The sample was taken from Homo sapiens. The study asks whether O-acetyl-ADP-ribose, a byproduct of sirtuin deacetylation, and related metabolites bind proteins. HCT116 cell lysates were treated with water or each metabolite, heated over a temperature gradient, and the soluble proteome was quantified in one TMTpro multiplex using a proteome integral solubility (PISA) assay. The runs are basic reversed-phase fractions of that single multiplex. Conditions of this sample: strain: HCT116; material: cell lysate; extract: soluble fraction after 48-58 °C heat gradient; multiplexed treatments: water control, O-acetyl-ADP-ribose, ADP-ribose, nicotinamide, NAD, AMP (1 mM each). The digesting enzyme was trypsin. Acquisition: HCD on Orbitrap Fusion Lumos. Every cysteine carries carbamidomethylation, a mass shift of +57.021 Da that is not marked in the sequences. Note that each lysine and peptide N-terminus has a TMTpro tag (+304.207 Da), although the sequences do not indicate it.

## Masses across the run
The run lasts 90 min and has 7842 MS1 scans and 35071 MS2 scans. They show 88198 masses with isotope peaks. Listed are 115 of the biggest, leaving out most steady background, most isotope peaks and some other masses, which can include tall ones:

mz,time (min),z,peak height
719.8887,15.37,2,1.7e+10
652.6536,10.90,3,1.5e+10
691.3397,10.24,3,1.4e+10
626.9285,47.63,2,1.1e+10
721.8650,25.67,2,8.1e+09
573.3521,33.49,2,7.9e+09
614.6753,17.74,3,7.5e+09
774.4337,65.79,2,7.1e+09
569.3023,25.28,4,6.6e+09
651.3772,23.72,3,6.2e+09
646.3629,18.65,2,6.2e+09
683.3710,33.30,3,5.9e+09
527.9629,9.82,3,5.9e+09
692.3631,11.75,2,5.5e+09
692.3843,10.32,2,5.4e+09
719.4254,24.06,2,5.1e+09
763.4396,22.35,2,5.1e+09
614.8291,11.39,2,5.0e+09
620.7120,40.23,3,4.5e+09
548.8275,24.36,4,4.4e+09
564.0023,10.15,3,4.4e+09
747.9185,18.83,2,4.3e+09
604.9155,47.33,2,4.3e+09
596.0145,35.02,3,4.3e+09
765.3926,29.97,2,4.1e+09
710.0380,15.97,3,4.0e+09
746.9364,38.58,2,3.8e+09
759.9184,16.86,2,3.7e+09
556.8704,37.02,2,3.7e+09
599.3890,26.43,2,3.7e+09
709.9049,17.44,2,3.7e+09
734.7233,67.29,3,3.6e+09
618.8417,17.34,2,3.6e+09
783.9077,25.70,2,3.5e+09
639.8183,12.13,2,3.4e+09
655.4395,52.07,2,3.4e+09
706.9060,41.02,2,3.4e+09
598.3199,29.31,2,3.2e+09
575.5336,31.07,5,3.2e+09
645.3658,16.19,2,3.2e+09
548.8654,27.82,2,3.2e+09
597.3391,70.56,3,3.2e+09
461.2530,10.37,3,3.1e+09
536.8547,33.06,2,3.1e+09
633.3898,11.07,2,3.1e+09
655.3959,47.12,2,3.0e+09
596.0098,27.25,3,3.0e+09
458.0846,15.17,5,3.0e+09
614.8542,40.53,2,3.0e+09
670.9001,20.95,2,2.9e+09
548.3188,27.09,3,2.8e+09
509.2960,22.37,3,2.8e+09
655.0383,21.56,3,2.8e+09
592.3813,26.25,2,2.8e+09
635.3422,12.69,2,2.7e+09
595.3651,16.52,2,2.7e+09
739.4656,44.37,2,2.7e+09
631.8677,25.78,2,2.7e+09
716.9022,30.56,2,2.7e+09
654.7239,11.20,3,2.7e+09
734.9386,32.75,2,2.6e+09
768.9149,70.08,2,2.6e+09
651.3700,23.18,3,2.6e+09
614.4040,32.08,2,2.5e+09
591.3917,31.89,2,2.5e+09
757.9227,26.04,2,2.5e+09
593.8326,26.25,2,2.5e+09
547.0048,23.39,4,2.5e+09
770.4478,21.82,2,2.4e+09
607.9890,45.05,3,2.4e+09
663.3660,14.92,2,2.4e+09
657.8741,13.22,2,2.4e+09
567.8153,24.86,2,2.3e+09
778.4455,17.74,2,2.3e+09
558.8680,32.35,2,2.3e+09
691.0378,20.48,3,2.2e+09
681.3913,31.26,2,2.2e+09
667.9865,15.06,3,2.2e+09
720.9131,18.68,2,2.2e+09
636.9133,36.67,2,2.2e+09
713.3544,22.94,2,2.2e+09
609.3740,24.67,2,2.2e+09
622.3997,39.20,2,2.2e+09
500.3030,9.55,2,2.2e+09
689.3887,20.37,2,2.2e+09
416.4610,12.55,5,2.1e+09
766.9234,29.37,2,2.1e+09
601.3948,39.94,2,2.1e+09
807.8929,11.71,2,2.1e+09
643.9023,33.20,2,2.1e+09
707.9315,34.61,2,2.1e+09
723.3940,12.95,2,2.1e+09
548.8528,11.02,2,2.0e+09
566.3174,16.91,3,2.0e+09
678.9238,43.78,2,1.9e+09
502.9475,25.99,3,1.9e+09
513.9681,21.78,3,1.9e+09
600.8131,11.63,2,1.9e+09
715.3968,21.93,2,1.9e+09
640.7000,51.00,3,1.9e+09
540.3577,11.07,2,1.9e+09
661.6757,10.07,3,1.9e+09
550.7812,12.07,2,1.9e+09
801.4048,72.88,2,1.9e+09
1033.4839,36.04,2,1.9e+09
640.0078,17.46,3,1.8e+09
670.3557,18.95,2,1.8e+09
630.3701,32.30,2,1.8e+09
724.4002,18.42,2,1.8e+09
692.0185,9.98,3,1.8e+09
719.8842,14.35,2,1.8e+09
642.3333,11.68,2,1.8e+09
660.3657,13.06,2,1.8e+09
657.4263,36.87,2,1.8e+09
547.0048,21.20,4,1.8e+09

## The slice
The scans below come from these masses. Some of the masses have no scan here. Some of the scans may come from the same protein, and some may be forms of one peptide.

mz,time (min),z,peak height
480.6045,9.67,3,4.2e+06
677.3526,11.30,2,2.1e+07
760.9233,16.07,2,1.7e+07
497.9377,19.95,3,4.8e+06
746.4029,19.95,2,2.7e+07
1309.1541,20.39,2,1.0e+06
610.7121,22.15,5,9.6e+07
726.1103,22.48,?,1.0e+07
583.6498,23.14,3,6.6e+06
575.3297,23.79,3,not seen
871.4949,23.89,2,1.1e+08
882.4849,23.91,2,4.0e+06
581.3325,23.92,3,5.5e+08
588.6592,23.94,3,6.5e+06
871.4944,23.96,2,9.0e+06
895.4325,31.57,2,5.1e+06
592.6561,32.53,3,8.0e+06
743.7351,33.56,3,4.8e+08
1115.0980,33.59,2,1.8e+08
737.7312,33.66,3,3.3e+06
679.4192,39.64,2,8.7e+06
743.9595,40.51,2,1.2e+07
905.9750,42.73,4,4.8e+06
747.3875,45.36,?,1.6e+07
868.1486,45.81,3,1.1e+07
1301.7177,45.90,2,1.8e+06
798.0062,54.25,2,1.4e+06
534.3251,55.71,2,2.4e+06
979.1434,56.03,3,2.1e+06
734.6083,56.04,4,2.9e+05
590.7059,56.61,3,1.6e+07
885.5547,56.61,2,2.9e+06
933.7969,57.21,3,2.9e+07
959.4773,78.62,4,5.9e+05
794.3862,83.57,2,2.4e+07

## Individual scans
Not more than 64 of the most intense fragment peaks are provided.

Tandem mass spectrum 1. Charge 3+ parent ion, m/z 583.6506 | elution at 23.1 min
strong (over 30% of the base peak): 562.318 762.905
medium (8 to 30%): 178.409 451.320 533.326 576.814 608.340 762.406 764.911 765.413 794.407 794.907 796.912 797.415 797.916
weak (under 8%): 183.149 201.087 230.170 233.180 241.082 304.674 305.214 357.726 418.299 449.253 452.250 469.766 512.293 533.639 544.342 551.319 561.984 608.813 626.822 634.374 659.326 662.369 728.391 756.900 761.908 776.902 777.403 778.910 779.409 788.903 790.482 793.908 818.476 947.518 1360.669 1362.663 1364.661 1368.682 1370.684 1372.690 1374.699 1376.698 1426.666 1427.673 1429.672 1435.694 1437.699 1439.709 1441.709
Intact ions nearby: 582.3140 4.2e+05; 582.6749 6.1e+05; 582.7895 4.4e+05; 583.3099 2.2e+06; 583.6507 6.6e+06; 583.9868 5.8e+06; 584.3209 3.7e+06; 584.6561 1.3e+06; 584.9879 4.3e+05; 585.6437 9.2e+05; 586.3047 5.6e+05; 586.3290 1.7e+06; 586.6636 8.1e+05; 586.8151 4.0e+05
Best candidate: no confident match

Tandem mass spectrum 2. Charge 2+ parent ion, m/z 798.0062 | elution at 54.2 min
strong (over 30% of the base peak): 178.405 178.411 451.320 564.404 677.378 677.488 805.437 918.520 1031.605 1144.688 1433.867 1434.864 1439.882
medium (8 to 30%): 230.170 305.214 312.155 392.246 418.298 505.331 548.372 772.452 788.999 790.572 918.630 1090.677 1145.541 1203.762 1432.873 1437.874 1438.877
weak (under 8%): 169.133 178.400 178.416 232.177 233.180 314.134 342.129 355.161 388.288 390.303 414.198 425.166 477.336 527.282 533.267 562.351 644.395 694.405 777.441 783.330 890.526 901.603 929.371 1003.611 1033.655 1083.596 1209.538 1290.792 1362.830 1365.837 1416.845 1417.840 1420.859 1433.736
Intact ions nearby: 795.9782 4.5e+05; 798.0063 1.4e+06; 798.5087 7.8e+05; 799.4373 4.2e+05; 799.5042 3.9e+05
Best candidate: SIGDQIILK
Est. probability: 0.99
Identified fragments:
  305.21 tag ion
  392.25 b1
  414.20 internal IGDQ
  451.32 y1
  477.34 a2
  505.33 b2
  562.35 b3
  564.40 y2
  677.38 b4
  677.49 y3
  777.44 a5
  789.00 p-H2O 2+
  790.57 y4
  805.44 b5
  890.53 a6
  901.60 y5-NH3
  918.52 b6
  918.63 y5
  1003.61 a7
  1031.61 b7
  1033.66 y6
  1090.68 y7
  1144.69 b8
  1203.76 y8

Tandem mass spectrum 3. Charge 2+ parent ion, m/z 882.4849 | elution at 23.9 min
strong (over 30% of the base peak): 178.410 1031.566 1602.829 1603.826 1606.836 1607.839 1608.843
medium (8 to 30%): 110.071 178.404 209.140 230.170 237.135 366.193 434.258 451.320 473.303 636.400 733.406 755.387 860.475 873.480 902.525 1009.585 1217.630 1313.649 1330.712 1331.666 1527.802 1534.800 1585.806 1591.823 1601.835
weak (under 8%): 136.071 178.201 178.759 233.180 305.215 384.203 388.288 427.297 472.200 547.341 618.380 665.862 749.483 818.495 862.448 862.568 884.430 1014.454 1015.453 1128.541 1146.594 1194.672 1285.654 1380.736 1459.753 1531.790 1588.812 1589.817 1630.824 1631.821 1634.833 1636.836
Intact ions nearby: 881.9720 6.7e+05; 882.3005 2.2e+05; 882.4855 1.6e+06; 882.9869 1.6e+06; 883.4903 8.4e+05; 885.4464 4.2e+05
Best candidate: ELADESQTLK, carrying a sodium ion in place of a proton (+21.982 Da) at an undetermined site
Est. probability: 0.90
Identified fragments:
  305.22 tag ion
  434.26 b1
  451.32 y1
  547.34 b2
  618.38 b3
  665.86 y9 2+
  733.41 b4
  873.48 p-H2O 2+
  884.43 b5
  1031.57 y6
  1146.59 y7
  1217.63 y8
  1285.65 a9
  1313.65 b9
  1330.71 y9

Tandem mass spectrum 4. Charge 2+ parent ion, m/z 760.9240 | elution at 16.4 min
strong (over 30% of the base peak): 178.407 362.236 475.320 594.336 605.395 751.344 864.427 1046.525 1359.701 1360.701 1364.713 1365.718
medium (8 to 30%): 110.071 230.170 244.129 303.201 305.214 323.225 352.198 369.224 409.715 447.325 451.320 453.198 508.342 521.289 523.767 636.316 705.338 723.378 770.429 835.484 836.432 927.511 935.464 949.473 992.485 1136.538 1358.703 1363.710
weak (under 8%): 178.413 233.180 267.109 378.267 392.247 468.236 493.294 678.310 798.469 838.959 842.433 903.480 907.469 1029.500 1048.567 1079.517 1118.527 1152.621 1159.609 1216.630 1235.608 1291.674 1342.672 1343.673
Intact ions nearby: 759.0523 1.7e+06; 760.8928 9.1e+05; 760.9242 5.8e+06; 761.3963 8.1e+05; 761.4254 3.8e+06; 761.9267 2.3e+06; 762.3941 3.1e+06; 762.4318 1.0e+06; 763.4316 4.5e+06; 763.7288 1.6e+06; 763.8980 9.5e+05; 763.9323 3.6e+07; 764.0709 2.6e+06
Best candidate: GIPPEEPGAPPR
Est. probability: 0.99
Identified fragments:
  305.21 tag ion
  352.20 y3-NH3
  362.24 b1
  369.22 y3
  447.33 a2
  453.20 internal PPEE
  475.32 b2
  523.77 y10 2+
  594.34 y6
  723.38 y7
  798.47 b5
  927.51 b6
  949.47 y9
  1029.50 y10-NH3
  1046.53 y10
  1152.62 b9
  1159.61 y11

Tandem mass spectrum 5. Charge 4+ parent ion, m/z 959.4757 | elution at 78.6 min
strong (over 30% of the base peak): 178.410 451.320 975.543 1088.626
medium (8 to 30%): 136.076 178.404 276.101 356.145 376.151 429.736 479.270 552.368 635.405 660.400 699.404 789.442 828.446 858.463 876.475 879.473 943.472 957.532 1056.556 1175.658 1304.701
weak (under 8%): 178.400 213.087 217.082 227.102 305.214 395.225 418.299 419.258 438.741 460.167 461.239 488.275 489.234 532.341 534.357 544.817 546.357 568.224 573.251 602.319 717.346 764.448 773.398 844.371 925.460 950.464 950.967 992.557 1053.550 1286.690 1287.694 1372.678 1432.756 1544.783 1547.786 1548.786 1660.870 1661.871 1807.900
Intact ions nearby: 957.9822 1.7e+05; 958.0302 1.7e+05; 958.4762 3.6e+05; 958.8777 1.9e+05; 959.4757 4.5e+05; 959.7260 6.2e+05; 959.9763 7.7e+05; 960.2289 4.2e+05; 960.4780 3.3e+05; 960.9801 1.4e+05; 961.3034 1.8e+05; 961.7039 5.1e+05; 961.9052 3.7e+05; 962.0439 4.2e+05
Best candidate: NLQESVLSEQDLM(+15.99)QPEEPDYLLDEM(+15.99)TK
Est. probability: 0.99
Identified fragments:
  136.08 imm(Y)
  213.09 internal PD
  217.08 internal ES
  227.10 internal PE
  276.10 internal M(+15.99)Q
  305.21 tag ion
  356.15 internal PEE
  376.15 internal DLM(+15.99)
  419.26 b1
  451.32 y1
  460.17 internal SEQD
  489.23 internal PDYL
  532.34 b2
  534.36 y2-H2O
  552.37 y2
  568.22 internal PEEPD
  602.32 internal PDYLL
  635.41 y3-CH4SO
  660.40 b3
  699.40 y3
  717.35 internal PDYLLD
  764.45 y4-CH4SO
  789.44 b4
  828.45 y4
  858.46 b5-H2O
  876.48 b5
  879.47 y5-CH4SO
  925.46 y5-H2O
  943.47 y5
  950.46 y13 2+
  950.97 y13 2+ 13C
  957.53 b6-H2O
  975.54 b6
  992.56 y6-CH4SO
  1056.56 y6
  1088.63 b7
  1175.66 b8
  1286.69 b9-H2O
  1287.69 b9-H2O 13C
  1304.70 b9
  1432.76 b10
  1544.78 y10
  1547.79 b11
  1548.79 b11 13C
  1660.87 b12
  1661.87 b12 13C
  1807.90 b13

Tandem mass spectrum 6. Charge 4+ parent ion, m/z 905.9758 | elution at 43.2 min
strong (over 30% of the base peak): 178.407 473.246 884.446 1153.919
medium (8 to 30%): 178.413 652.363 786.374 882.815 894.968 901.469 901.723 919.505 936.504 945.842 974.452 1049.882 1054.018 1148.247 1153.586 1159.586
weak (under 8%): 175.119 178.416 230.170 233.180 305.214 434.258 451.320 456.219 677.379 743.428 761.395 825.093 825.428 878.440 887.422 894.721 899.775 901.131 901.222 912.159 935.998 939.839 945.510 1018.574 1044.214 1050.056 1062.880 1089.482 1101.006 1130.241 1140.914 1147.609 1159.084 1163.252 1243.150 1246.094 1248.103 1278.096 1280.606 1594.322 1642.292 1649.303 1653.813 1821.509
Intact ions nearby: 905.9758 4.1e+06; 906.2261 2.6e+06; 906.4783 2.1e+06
Best candidate: EAATLEVERPLPMEVEKN(+0.98)STPSEPGSGR isolated at M+1
Est. probability: 0.90
Identified fragments:
  175.12 y1
  305.21 tag ion
  434.26 b1
  456.22 y5-NH3
  473.25 y5
  652.36 b9 2+
  677.38 b4
  761.40 y12 2+
  786.37 y8
  825.09 y20 3+
  825.43 y20 3+ 13C
  882.82 b18 3+
  887.42 y9
  901.13 y22 3+
  901.22 p-H2O 4+
  901.47 p-NH3 4+
  901.72 p-NH3 4+ 13C
  919.51 b6
  936.00 b14 2+
  936.50 b14 2+ 13C
  945.51 b20 3+
  945.84 b20 3+ 13C
  974.45 y10
  1018.57 b7
  1049.88 b23 3+
  1050.06 b16 2+
  1054.02 y17 2+
  1062.88 y27 3+
  1089.48 y11
  1147.61 b8
  1159.08 y19 2+
  1159.59 y19 2+ 13C

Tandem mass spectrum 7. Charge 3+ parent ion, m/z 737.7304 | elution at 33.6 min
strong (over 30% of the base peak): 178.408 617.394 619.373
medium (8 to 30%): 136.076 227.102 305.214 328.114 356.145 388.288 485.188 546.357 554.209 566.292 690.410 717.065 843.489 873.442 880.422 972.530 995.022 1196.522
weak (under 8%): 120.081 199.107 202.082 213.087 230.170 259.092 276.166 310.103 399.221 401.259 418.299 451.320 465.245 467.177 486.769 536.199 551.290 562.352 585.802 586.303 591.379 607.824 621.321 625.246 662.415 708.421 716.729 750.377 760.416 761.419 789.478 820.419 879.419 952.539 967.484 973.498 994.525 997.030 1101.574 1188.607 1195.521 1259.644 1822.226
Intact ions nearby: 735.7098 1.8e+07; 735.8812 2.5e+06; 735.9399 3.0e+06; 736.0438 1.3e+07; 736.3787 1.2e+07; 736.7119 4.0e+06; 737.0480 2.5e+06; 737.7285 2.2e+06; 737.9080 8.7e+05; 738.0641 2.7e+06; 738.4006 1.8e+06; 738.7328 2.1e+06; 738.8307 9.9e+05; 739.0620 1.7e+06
Best candidate: LGAAPEEESAYVAGE(-18.01)K
Est. probability: 0.90
Identified fragments:
  136.08 imm(Y)
  305.21 tag ion
  356.15 internal PEE
  418.30 b1
  451.32 y1
  485.19 internal PEEE
  546.36 b3
  562.35 y2
  617.39 b4
  619.37 y3
  690.41 y4
  789.48 y5
  843.49 b6
  952.54 y6
  972.53 b7
  1101.57 b8
  1188.61 b9
  1259.64 b10

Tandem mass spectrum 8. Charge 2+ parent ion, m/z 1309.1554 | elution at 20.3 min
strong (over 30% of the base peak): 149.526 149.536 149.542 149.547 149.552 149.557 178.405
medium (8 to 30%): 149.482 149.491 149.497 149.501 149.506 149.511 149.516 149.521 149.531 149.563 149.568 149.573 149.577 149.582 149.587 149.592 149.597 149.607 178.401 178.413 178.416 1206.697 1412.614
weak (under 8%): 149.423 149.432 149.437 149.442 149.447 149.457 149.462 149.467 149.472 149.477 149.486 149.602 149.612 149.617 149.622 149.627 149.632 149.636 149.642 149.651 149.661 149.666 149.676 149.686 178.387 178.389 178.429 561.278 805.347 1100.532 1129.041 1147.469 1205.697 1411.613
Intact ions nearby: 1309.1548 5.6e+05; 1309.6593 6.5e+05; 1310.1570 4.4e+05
Best candidate: GGPPCKPPAPEDEDEAWR isolated at M+1
Est. probability: 0.60
Identified fragments:
  561.28 y4
  805.35 y6
  1205.70 b6
  1206.70 b6 13C
  1411.61 y12
  1412.61 y12 13C

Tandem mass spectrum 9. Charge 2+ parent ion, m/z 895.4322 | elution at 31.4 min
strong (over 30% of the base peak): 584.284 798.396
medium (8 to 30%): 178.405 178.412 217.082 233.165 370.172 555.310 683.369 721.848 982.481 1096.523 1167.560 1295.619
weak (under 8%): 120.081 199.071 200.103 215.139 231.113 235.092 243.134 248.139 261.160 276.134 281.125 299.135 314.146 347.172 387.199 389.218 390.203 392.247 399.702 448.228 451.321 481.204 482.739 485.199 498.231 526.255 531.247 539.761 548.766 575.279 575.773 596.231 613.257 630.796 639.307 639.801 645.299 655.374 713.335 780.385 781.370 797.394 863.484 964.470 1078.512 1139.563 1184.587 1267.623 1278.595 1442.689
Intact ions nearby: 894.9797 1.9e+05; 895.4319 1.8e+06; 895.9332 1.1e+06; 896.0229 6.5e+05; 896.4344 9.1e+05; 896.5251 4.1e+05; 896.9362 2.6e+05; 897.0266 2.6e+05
Best candidate: SYQDPSNAQFLES
Est. probability: 0.99
Identified fragments:
  120.08 imm(F)
  200.10 internal AQ
  215.14 internal LE-CO
  217.08 y2-H2O
  233.17 internal FL-CO
  235.09 y2
  243.13 internal LE
  248.14 internal QF-CO
  261.16 internal FL
  276.13 internal QF
  281.13 internal PSN-H2O
  299.14 internal PSN
  314.15 internal NAQ
  347.17 internal AQF
  370.17 internal PSNA
  389.22 internal QFL
  390.20 internal FLE
  392.25 b1
  498.23 internal PSNAQ
  555.31 b2
  645.30 internal PSNAQF
  655.37 a3
  683.37 b3
  780.39 b4-H2O
  781.37 b4-NH3
  798.40 b4
  964.47 b6-H2O
  982.48 b6
  1078.51 b7-H2O
  1096.52 b7
  1139.56 a8
  1167.56 b8
  1267.62 a9
  1278.60 b9-NH3
  1295.62 b9
  1442.69 b10

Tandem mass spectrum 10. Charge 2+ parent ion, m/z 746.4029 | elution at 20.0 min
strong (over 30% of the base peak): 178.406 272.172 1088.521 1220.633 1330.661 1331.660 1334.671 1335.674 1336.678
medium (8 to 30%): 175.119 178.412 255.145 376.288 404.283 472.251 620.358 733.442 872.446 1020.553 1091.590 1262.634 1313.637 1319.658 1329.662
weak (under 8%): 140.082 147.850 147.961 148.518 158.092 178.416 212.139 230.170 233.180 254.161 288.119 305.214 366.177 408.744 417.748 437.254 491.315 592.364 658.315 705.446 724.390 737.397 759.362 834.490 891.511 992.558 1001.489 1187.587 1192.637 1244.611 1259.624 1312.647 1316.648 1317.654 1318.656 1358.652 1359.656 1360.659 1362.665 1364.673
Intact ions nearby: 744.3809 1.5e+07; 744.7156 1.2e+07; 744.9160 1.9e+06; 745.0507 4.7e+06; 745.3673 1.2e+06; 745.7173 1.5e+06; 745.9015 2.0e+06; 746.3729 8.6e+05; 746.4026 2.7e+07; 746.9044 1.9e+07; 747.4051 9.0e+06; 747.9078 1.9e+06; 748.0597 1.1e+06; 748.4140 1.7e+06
Best candidate: VSELTGEAEPR
Est. probability: 0.99
Identified fragments:
  158.09 y1-NH3
  175.12 y1
  254.16 y2-H2O
  255.15 y2-NH3
  272.17 y2
  288.12 internal TGE
  305.21 tag ion
  376.29 a1
  404.28 b1
  472.25 y4
  491.32 b2
  592.36 a3
  620.36 b3
  658.32 y6
  705.45 a4
  733.44 b4
  737.40 p-H2O 2+
  759.36 y7
  834.49 b5
  872.45 y8
  891.51 b6
  992.56 a7
  1001.49 y9
  1020.55 b7
  1088.52 y10
  1091.59 b8
  1192.64 a9
  1220.63 b9

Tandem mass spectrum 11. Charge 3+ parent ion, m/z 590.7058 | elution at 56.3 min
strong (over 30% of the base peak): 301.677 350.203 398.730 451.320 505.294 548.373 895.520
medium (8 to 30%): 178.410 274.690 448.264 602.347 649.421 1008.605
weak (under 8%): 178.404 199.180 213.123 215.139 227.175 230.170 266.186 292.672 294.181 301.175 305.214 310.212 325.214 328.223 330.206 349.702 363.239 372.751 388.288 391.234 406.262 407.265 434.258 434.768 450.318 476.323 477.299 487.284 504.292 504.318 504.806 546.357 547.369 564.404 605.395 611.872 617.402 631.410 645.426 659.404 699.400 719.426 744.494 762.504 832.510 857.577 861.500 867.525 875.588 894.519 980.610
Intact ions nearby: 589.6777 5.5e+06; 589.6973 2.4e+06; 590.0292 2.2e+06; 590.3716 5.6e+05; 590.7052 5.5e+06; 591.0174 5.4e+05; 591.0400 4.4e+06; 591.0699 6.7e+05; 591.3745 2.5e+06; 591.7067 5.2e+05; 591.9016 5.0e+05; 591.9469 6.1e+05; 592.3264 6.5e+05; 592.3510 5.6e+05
Best candidate: EAPPPVLLTPK
Est. probability: 0.99
Identified fragments:
  199.18 internal LL-CO
  215.14 internal LT
  227.18 internal LL
  274.69 y2 2+
  294.18 internal PPV
  305.21 tag ion
  310.21 internal PVL
  325.21 y3 2+
  328.22 internal LLT
  372.75 y4-H2O 2+
  391.23 internal PPPV
  406.26 a1
  407.27 internal PPVL
  434.26 b1
  451.32 y1
  477.30 a2
  487.28 b2-H2O
  504.32 internal PPPVL
  505.29 b2
  548.37 y2
  602.35 b3
  617.40 internal PPPVLL
  631.41 y3-H2O
  649.42 y3
  699.40 b4
  744.49 y4-H2O
  762.50 y4
  857.58 y5-H2O
  867.53 a6
  875.59 y5
  895.52 b6
  980.61 a7
  1008.61 b7

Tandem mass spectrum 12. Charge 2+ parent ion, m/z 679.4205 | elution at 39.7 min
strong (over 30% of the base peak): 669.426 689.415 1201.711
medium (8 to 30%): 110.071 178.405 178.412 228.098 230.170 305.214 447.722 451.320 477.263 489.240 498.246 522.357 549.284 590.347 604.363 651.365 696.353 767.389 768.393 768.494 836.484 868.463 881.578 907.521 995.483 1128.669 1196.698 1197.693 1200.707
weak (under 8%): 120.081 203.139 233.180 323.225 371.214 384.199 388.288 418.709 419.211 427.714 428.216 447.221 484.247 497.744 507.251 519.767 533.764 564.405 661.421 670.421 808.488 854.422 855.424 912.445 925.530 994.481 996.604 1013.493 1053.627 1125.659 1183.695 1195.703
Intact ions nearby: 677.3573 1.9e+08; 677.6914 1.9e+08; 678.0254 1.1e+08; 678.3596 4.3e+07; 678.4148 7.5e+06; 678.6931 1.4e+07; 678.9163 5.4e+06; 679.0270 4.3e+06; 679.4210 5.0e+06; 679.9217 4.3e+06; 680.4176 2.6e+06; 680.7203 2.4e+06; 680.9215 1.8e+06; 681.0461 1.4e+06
Best candidate: GDLVFAK
Est. probability: 0.99
Identified fragments:
  120.08 imm(F)
  305.21 tag ion
  451.32 y1
  477.26 b2
  522.36 y2
  590.35 b3
  661.42 a4
  669.43 y3
  670.42 p-H2O 2+
  689.42 b4
  768.49 y4
  808.49 a5
  836.48 b5
  881.58 y5
  907.52 b6
  996.60 y6

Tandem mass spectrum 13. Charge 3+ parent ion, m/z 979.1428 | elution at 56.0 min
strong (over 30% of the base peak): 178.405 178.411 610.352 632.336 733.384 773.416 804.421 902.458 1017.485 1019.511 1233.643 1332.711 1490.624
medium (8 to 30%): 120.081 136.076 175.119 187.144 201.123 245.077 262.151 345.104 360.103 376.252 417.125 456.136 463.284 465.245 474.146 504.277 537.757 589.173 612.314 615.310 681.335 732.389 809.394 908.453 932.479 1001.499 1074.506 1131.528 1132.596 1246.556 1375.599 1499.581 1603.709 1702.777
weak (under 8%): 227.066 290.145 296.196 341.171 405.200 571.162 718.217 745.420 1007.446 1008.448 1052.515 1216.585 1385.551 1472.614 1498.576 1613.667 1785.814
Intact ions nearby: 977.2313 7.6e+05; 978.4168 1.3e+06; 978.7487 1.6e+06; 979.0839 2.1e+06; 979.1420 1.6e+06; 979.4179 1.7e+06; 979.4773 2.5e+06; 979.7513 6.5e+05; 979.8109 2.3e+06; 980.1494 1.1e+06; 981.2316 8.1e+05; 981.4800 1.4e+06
Best candidate: ASFYEDGGDEDIVTISQATPSSVSR
Est. probability: 0.99
Identified fragments:
  120.08 imm(F)
  136.08 imm(Y)
  175.12 y1
  201.12 internal VT
  227.07 internal ED-H2O
  245.08 internal ED
  262.15 y2
  345.10 internal DGGD
  360.10 internal DED
  376.25 b1
  417.13 internal GDED
  463.28 b2
  610.35 b3
  615.31 y6-NH3
  632.34 y6
  733.38 y7
  745.42 a4
  773.42 b4
  804.42 y8
  902.46 b5
  932.48 y9
  1001.50 y10-H2O
  1017.49 b6
  1019.51 y10
  1074.51 b7
  1131.53 b8
  1132.60 y11
  1233.64 y12
  1246.56 b9
  1332.71 y13
  1375.60 b10
  1472.61 b11-H2O
  1490.62 b11
  1603.71 b12
  1702.78 b13
  1785.81 b14-H2O

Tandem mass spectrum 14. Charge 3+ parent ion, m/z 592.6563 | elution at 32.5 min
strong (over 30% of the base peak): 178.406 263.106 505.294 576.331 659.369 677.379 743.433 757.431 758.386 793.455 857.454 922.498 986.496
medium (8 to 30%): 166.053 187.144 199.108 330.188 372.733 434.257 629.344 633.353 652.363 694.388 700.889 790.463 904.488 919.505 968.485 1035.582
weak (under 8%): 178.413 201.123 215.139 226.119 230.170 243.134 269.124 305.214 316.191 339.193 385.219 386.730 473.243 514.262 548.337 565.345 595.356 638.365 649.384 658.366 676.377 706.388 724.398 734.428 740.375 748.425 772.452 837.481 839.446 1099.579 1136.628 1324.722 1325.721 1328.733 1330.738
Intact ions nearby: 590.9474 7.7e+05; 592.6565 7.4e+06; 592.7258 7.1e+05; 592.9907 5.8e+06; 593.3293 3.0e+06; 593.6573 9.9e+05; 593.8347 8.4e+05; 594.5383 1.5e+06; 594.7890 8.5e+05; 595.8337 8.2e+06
Best candidate: EAATLEVERPLPM(+15.99)
Est. probability: 0.99
Identified fragments:
  166.05 y1
  187.14 internal TL-CO
  199.11 y2-CH4SO
  215.14 internal TL
  243.13 internal LE
  263.11 y2
  305.21 tag ion
  385.22 internal VER
  434.26 b1
  473.24 y4
  505.29 b2
  514.26 internal EVER
  548.34 a3
  565.35 y5-CH4SO
  576.33 b3
  629.34 y5
  649.38 a4
  652.36 b9 2+
  659.37 b4-H2O
  677.38 b4
  694.39 y6-CH4SO
  700.89 b10 2+
  740.38 y6-H2O
  748.43 b11-H2O 2+
  757.43 b11 2+
  758.39 y6
  772.45 b5-H2O
  790.46 b5
  793.46 y7-CH4SO
  839.45 y7-H2O
  857.45 y7
  919.51 b6
  922.50 y8-CH4SO
  968.49 y8-H2O
  986.50 y8
  1035.58 y9-CH4SO
  1099.58 y9
  1136.63 y10-CH4SO

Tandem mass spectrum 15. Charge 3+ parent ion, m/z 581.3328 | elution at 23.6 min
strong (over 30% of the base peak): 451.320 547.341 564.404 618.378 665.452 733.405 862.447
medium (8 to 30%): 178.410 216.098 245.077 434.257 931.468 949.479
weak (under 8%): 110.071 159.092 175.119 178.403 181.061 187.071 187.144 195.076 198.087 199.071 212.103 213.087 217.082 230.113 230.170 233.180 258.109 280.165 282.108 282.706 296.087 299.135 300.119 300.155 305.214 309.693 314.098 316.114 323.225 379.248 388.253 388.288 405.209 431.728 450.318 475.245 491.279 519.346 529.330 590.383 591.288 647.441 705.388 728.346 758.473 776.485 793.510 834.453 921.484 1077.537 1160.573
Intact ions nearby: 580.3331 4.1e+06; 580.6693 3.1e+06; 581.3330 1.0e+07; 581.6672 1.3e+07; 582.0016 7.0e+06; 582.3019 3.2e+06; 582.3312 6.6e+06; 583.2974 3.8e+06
Against scan 3, the neutral mass is about 21.98 Da lighter. Recurring here: scan 3's b1, b2, b3, b4 and y1. Shifted by that mass: that scan's b5 to 862.45.
Best candidate: ELADESQTLK
Est. probability: 0.99
Identified fragments:
  187.07 internal AD
  198.09 internal SQ-H2O
  199.07 internal ES-H2O
  212.10 internal QT-H2O
  216.10 internal SQ
  217.08 internal ES
  230.11 internal QT
  245.08 internal DE
  282.71 y2 2+
  300.16 internal LAD
  305.21 tag ion
  316.11 internal ADE
  388.25 y4-H2O 2+
  434.26 b1
  451.32 y1
  519.35 a2
  529.33 b2-H2O
  547.34 b2
  564.40 y2
  590.38 a3
  618.38 b3
  647.44 y3-H2O
  665.45 y3
  733.41 b4
  776.49 y4-NH3
  793.51 y4
  834.45 a5
  862.45 b5
  921.48 a6
  931.47 b6-H2O
  949.48 b6
  1077.54 b7
  1160.57 b8-H2O

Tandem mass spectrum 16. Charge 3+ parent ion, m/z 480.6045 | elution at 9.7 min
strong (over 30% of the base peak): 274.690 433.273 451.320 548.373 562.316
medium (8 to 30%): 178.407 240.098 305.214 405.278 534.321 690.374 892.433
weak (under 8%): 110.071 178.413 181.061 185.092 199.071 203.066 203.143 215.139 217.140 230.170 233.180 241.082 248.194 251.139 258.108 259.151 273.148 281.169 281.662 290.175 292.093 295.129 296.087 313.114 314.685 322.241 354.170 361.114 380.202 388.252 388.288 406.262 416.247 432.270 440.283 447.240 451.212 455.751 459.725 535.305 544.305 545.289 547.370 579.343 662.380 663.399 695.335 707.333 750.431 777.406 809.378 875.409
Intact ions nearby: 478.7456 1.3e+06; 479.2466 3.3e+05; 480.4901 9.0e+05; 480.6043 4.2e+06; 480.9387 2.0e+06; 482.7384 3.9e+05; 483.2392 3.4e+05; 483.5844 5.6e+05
Best candidate: QEQSDPK
Est. probability: 0.99
Identified fragments:
  203.07 internal SD
  240.10 internal EQ-H2O
  258.11 internal EQ
  274.69 y2 2+
  305.21 tag ion
  405.28 a1
  433.27 b1
  451.32 y1
  534.32 a2
  544.31 b2-H2O
  545.29 b2-NH3
  548.37 y2
  562.32 b2
  662.38 a3
  663.40 y3
  690.37 b3
  750.43 y4
  777.41 b4
  875.41 b5-NH3
  892.43 b5

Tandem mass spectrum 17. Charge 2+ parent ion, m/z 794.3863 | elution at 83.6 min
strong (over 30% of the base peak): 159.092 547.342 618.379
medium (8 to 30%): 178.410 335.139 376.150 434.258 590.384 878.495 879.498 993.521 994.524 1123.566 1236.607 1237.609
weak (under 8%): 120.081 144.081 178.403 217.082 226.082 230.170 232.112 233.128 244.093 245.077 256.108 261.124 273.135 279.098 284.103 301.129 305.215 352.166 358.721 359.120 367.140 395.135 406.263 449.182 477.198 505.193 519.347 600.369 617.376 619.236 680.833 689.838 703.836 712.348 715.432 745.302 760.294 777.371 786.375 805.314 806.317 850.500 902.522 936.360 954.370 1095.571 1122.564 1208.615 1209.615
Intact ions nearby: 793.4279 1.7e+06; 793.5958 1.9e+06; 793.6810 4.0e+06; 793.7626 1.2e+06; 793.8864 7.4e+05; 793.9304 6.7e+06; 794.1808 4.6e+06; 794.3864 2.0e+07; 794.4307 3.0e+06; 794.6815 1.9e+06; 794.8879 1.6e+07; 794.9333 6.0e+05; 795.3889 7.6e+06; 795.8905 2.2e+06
Best candidate: ELAPYDENWF
Est. probability: 0.99
Identified fragments:
  120.08 imm(F)
  159.09 imm(W)
  217.08 internal DE-CO
  226.08 internal EN-H2O
  233.13 internal PY-CO
  244.09 internal EN
  245.08 internal DE
  261.12 internal PY
  273.14 internal NW-CO
  279.10 internal YD
  301.13 internal NW
  305.22 tag ion
  352.17 y2
  359.12 internal DEN
  376.15 internal PYD
  406.26 a1
  434.26 b1
  449.18 y3-NH3
  505.19 internal PYDE
  519.35 a2
  547.34 b2
  590.38 a3
  600.37 b3-H2O
  618.38 b3
  619.24 internal PYDEN
  715.43 b4
  805.31 internal PYDENW
  850.50 a5
  878.50 b5
  879.50 b5 13C
  993.52 b6
  994.52 b6 13C
  1122.56 b7
  1208.62 a8
  1236.61 b8

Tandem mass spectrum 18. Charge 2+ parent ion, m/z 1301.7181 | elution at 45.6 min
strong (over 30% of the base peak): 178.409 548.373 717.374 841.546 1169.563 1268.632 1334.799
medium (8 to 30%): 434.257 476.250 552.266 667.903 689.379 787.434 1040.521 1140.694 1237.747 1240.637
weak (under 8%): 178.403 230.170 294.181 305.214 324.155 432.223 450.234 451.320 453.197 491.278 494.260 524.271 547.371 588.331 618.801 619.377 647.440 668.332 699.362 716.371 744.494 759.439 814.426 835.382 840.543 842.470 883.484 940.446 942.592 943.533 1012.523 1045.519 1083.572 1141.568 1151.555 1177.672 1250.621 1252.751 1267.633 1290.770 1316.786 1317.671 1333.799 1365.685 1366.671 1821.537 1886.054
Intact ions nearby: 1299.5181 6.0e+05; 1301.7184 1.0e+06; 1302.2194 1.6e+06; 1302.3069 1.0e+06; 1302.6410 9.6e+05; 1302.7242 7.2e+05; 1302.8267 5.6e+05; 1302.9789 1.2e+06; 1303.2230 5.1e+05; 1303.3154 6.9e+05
Best candidate: EGPEPPEEVPPPTTPPVPK
Est. probability: 0.99
Identified fragments:
  294.18 internal VPP
  305.21 tag ion
  324.16 internal PEP
  434.26 b1
  451.32 y1
  453.20 internal EPPE
  491.28 b2
  494.26 internal PPPTT
  548.37 y2
  552.27 internal PPEEV
  588.33 b3
  619.38 y9 2+
  647.44 y3
  667.90 y10 2+
  689.38 a4
  699.36 b4-H2O
  717.37 b4
  744.49 y4
  814.43 b5
  841.55 y5
  942.59 y6
  943.53 y15 2+
  1012.52 a7
  1040.52 b7
  1140.69 y8
  1141.57 a8
  1151.56 b8-H2O
  1169.56 b8
  1237.75 y9
  1240.64 a9
  1250.62 b9-H2O
  1268.63 b9
  1316.79 y10-H2O
  1334.80 y10
  1365.69 b10
  1886.05 y15

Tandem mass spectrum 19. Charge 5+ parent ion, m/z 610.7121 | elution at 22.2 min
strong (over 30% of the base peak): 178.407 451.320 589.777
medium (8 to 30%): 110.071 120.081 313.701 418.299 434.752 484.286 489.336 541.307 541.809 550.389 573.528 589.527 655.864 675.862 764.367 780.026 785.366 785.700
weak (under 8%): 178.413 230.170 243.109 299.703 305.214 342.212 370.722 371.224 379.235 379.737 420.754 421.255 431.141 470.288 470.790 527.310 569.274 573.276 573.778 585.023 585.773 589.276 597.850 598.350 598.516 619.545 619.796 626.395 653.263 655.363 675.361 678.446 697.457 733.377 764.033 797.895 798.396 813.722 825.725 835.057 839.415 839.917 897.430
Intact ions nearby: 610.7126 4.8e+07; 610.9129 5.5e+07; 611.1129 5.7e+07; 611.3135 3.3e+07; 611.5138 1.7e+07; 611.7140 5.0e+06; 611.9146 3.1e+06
Best candidate: LAHGGQVNLDM(+15.99)EDHRDEDFVK
Est. probability: 0.99
Identified fragments:
  110.07 imm(H)
  120.08 imm(F)
  243.11 internal GGQ
  305.21 tag ion
  313.70 b3 2+
  342.21 b4 2+
  370.72 b5 2+
  418.30 b1
  434.75 b6 2+
  451.32 y1
  484.29 b7 2+
  489.34 b2
  541.31 b8 2+
  550.39 y2
  597.85 b9 2+
  626.40 b3
  655.36 b10 2+
  675.36 y8 2+
  675.86 y8 2+ 13C
  697.46 y3

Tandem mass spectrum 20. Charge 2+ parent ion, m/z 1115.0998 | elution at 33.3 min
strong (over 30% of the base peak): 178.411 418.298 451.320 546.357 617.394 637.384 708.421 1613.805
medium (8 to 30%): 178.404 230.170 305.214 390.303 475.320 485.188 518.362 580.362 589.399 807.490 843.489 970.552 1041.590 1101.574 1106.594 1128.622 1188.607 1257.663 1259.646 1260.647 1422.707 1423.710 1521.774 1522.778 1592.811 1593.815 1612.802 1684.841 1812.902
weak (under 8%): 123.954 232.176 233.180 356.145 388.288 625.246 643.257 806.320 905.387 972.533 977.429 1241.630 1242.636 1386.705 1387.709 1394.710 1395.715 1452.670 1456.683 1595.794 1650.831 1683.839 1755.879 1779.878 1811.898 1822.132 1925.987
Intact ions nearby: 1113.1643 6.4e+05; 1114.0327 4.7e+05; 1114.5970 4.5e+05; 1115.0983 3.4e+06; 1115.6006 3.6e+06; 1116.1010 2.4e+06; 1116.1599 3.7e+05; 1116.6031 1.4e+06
Relative to scan 7, the neutral mass is about 18.02 Da heavier. The peaks in common include scan 7's b3, b4, b6, b7, b8, b9, b10 and y1. Moved by the same mass: that scan's y2 to 580.36, y3 to 637.38, y4 to 708.42, y5 to 807.49, y6 to 970.55.
Best candidate: LGAAPEEESAYVAGEK
Est. probability: 0.99
Identified fragments:
  305.21 tag ion
  356.15 internal PEE
  390.30 a1
  418.30 b1
  451.32 y1
  475.32 b2
  485.19 internal PEEE
  518.36 a3
  546.36 b3
  580.36 y2
  589.40 a4
  617.39 b4
  637.38 y3
  643.26 internal PEEESA
  708.42 y4
  807.49 y5
  843.49 b6
  970.55 y6
  972.53 b7
  1041.59 y7
  1101.57 b8
  1106.59 p-NH3 2+
  1128.62 y8
  1188.61 b9
  1241.63 b10-H2O
  1242.64 b10-H2O 13C
  1257.66 y9
  1259.65 b10
  1260.65 b10 13C
  1386.71 y10
  1387.71 y10 13C
  1394.71 a11
  1395.72 a11 13C
  1422.71 b11
  1521.77 b12
  1522.78 b12 13C
  1592.81 b13
  1612.80 y12
  1683.84 y13
  1811.90 y15

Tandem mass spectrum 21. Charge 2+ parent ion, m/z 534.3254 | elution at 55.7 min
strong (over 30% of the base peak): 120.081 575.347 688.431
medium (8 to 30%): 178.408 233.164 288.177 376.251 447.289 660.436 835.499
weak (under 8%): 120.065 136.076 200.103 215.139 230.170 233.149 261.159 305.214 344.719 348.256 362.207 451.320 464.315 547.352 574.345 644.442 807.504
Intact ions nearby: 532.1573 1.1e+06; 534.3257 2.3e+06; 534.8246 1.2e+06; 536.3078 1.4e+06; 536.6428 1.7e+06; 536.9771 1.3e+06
Best candidate: AAQIFIT
Est. probability: 0.99
Identified fragments:
  120.07 y1
  120.08 imm(F)
  200.10 internal AQ
  215.14 y2-H2O
  233.15 y2
  233.16 internal IF-CO
  261.16 internal IF
  305.21 tag ion
  348.26 a1
  362.21 y3-H2O
  376.25 b1
  447.29 b2
  547.35 a3
  575.35 b3
  660.44 a4
  688.43 b4
  807.50 a5
  835.50 b5

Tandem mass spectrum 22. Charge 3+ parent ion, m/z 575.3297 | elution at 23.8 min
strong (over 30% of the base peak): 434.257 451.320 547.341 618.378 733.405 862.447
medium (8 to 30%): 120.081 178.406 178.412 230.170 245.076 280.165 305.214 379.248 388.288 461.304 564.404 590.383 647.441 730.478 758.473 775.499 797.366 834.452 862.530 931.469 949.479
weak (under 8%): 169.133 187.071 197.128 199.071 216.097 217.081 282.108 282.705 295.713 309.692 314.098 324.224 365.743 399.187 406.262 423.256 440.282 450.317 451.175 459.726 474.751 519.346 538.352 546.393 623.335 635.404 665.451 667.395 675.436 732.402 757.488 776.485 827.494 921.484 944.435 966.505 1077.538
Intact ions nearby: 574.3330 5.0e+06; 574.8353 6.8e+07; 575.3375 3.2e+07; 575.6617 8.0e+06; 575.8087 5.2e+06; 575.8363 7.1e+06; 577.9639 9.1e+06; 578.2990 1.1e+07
Compared with scan 15, the neutral mass is about 18.01 Da lighter. The peaks in common include scan 15's b3, b4, b5, b6, b7, y1, y2 and y2 2+. Shifted by that mass: scan 15's y3 to 647.44, y4 to 775.50.
Best candidate: ELADESQT(-18.01)LK
Est. probability: 0.90
Identified fragments:
  169.13 internal T(-18.01)L-CO
  187.07 internal AD
  197.13 internal T(-18.01)L
  199.07 internal ES-H2O
  216.10 internal SQ
  217.08 internal ES
  245.08 internal DE
  282.71 y2 2+
  305.21 tag ion
  324.22 y3 2+
  379.25 y4-H2O 2+
  406.26 a1
  423.26 y5-NH3 2+
  434.26 b1
  451.32 y1
  519.35 a2
  546.39 y2-H2O
  547.34 b2
  564.40 y2
  590.38 a3
  618.38 b3
  647.44 y3
  733.41 b4
  757.49 y4-H2O
  758.47 y4-NH3
  775.50 y4
  834.45 a5
  862.45 b5
  862.53 y5
  921.48 a6
  931.47 b6-H2O
  949.48 b6
  1077.54 b7

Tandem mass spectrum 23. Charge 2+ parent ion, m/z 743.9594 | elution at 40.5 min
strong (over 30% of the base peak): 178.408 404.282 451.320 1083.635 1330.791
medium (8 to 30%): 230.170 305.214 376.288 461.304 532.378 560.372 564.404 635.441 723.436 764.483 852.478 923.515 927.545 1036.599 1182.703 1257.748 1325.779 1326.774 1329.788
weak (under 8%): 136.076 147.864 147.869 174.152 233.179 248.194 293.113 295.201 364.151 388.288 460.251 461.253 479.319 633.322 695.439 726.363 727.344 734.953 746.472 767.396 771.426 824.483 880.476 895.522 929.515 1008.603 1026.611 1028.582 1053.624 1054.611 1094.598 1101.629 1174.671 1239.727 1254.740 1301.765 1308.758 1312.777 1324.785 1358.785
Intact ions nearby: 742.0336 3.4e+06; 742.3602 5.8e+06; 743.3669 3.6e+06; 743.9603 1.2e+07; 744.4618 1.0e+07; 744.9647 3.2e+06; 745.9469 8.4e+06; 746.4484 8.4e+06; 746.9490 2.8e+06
Best candidate: VGVYEALK
Est. probability: 0.99
Identified fragments:
  136.08 imm(Y)
  293.11 internal YE
  305.21 tag ion
  364.15 internal YEA
  376.29 a1
  404.28 b1
  451.32 y1
  461.30 b2
  532.38 a3
  560.37 b3
  564.40 y2
  635.44 y3
  695.44 a4
  723.44 b4
  734.95 p-H2O 2+
  746.47 y4-H2O
  764.48 y4
  824.48 a5
  852.48 b5
  895.52 a6
  923.52 b6
  927.55 y5
  1008.60 y6-H2O
  1026.61 y6
  1036.60 b7
  1083.64 y7

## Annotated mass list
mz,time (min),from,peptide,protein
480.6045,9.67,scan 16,QEQSDPK,PRRC2A
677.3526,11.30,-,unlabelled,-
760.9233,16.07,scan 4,GIPPEEPGAPPR,PRRC2A
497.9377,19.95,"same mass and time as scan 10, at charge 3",VSELTGEAEPR,NFYC
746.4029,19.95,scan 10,VSELTGEAEPR,NFYC
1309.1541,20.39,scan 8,GGPPCKPPAPEDEDEAWR isolated at M+1 (uncertain),"PRRC2A, if the peptide is right"
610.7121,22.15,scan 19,LAHGGQVNLDM(+15.99)EDHRDEDFVK,NSFL1C
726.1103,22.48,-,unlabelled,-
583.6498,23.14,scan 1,unlabelled,-
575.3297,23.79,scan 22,ELADESQT(-18.01)LK,NSFL1C
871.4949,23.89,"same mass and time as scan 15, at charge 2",ELADESQTLK,NSFL1C
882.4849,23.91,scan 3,ELADESQTLK + a sodium ion in place of a proton (+21.982 Da) (site open),NSFL1C
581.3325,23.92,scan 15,ELADESQTLK,NSFL1C
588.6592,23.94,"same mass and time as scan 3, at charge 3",ELADESQTLK with a sodium ion in place of a proton (+21.982 Da); the site is not settled,NSFL1C
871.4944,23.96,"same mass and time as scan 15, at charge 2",ELADESQTLK,NSFL1C
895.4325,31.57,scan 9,SYQDPSNAQFLES,NSFL1C
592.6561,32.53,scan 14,EAATLEVERPLPM(+15.99),HDGF
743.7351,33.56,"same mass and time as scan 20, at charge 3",LGAAPEEESAYVAGEK,NSFL1C
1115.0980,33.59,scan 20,LGAAPEEESAYVAGEK,NSFL1C
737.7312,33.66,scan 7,LGAAPEEESAYVAGE(-18.01)K,NSFL1C
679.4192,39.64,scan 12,GDLVFAK,HDGF (or a close relative)
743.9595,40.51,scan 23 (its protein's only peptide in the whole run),VGVYEALK,MDH1 (rests on one peptide)
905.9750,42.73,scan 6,EAATLEVERPLPMEVEKN(+0.98)STPSEPGSGR isolated at M+1,HDGF
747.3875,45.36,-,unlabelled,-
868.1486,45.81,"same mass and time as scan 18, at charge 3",EGPEPPEEVPPPTTPPVPK,PRRC2A
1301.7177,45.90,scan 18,EGPEPPEEVPPPTTPPVPK,PRRC2A
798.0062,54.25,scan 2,SIGDQIILK,RPGR
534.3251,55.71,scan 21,AAQIFIT,NFYC
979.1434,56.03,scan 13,ASFYEDGGDEDIVTISQATPSSVSR,NSFL1C
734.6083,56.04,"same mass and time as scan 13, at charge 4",ASFYEDGGDEDIVTISQATPSSVSR,NSFL1C
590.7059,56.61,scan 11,EAPPPVLLTPK,PRRC2A
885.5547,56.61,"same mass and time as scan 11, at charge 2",EAPPPVLLTPK,PRRC2A
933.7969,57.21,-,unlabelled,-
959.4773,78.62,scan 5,NLQESVLSEQDLM(+15.99)QPEEPDYLLDEM(+15.99)TK,RPGR
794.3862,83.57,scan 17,ELAPYDENWF,RPS19

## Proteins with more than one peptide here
- Scans 2 and 5: 2 peptides of X-linked retinitis pigmentosa GTPase regulator (RPGR, Q92834). These scans cover residues 454-480 and 979-987 of its 1020 residues.
- Scans 3, 7, 9, 13, 15, 19, 20 and 22: 5 peptides of NSFL1 cofactor p47 (NSFL1C, Q9UNZ2). These scans cover residues 39-63, 157-172, 200-212, 225-245 and 347-356 of its 370 residues.
- Scans 4, 11, 16 and 18: 4 peptides of Protein PRRC2A (PRRC2A, P48634). These scans cover residues 90-96, 597-615, 936-947 and 1339-1349 of its 2157 residues. Scan 8 may belong here too.
- Scans 6, 12 and 14: 3 peptides of Hepatoma-derived growth factor (HDGF, P51858). These scans cover residues 13-19 and 181-208 of its 240 residues. 1 of the peptides could also come from a close relative.
- Scans 10 and 21: 2 peptides of Nuclear transcription factor Y subunit gamma (NFYC, Q13952). These scans cover residues 72-78 and 324-334 of its 458 residues.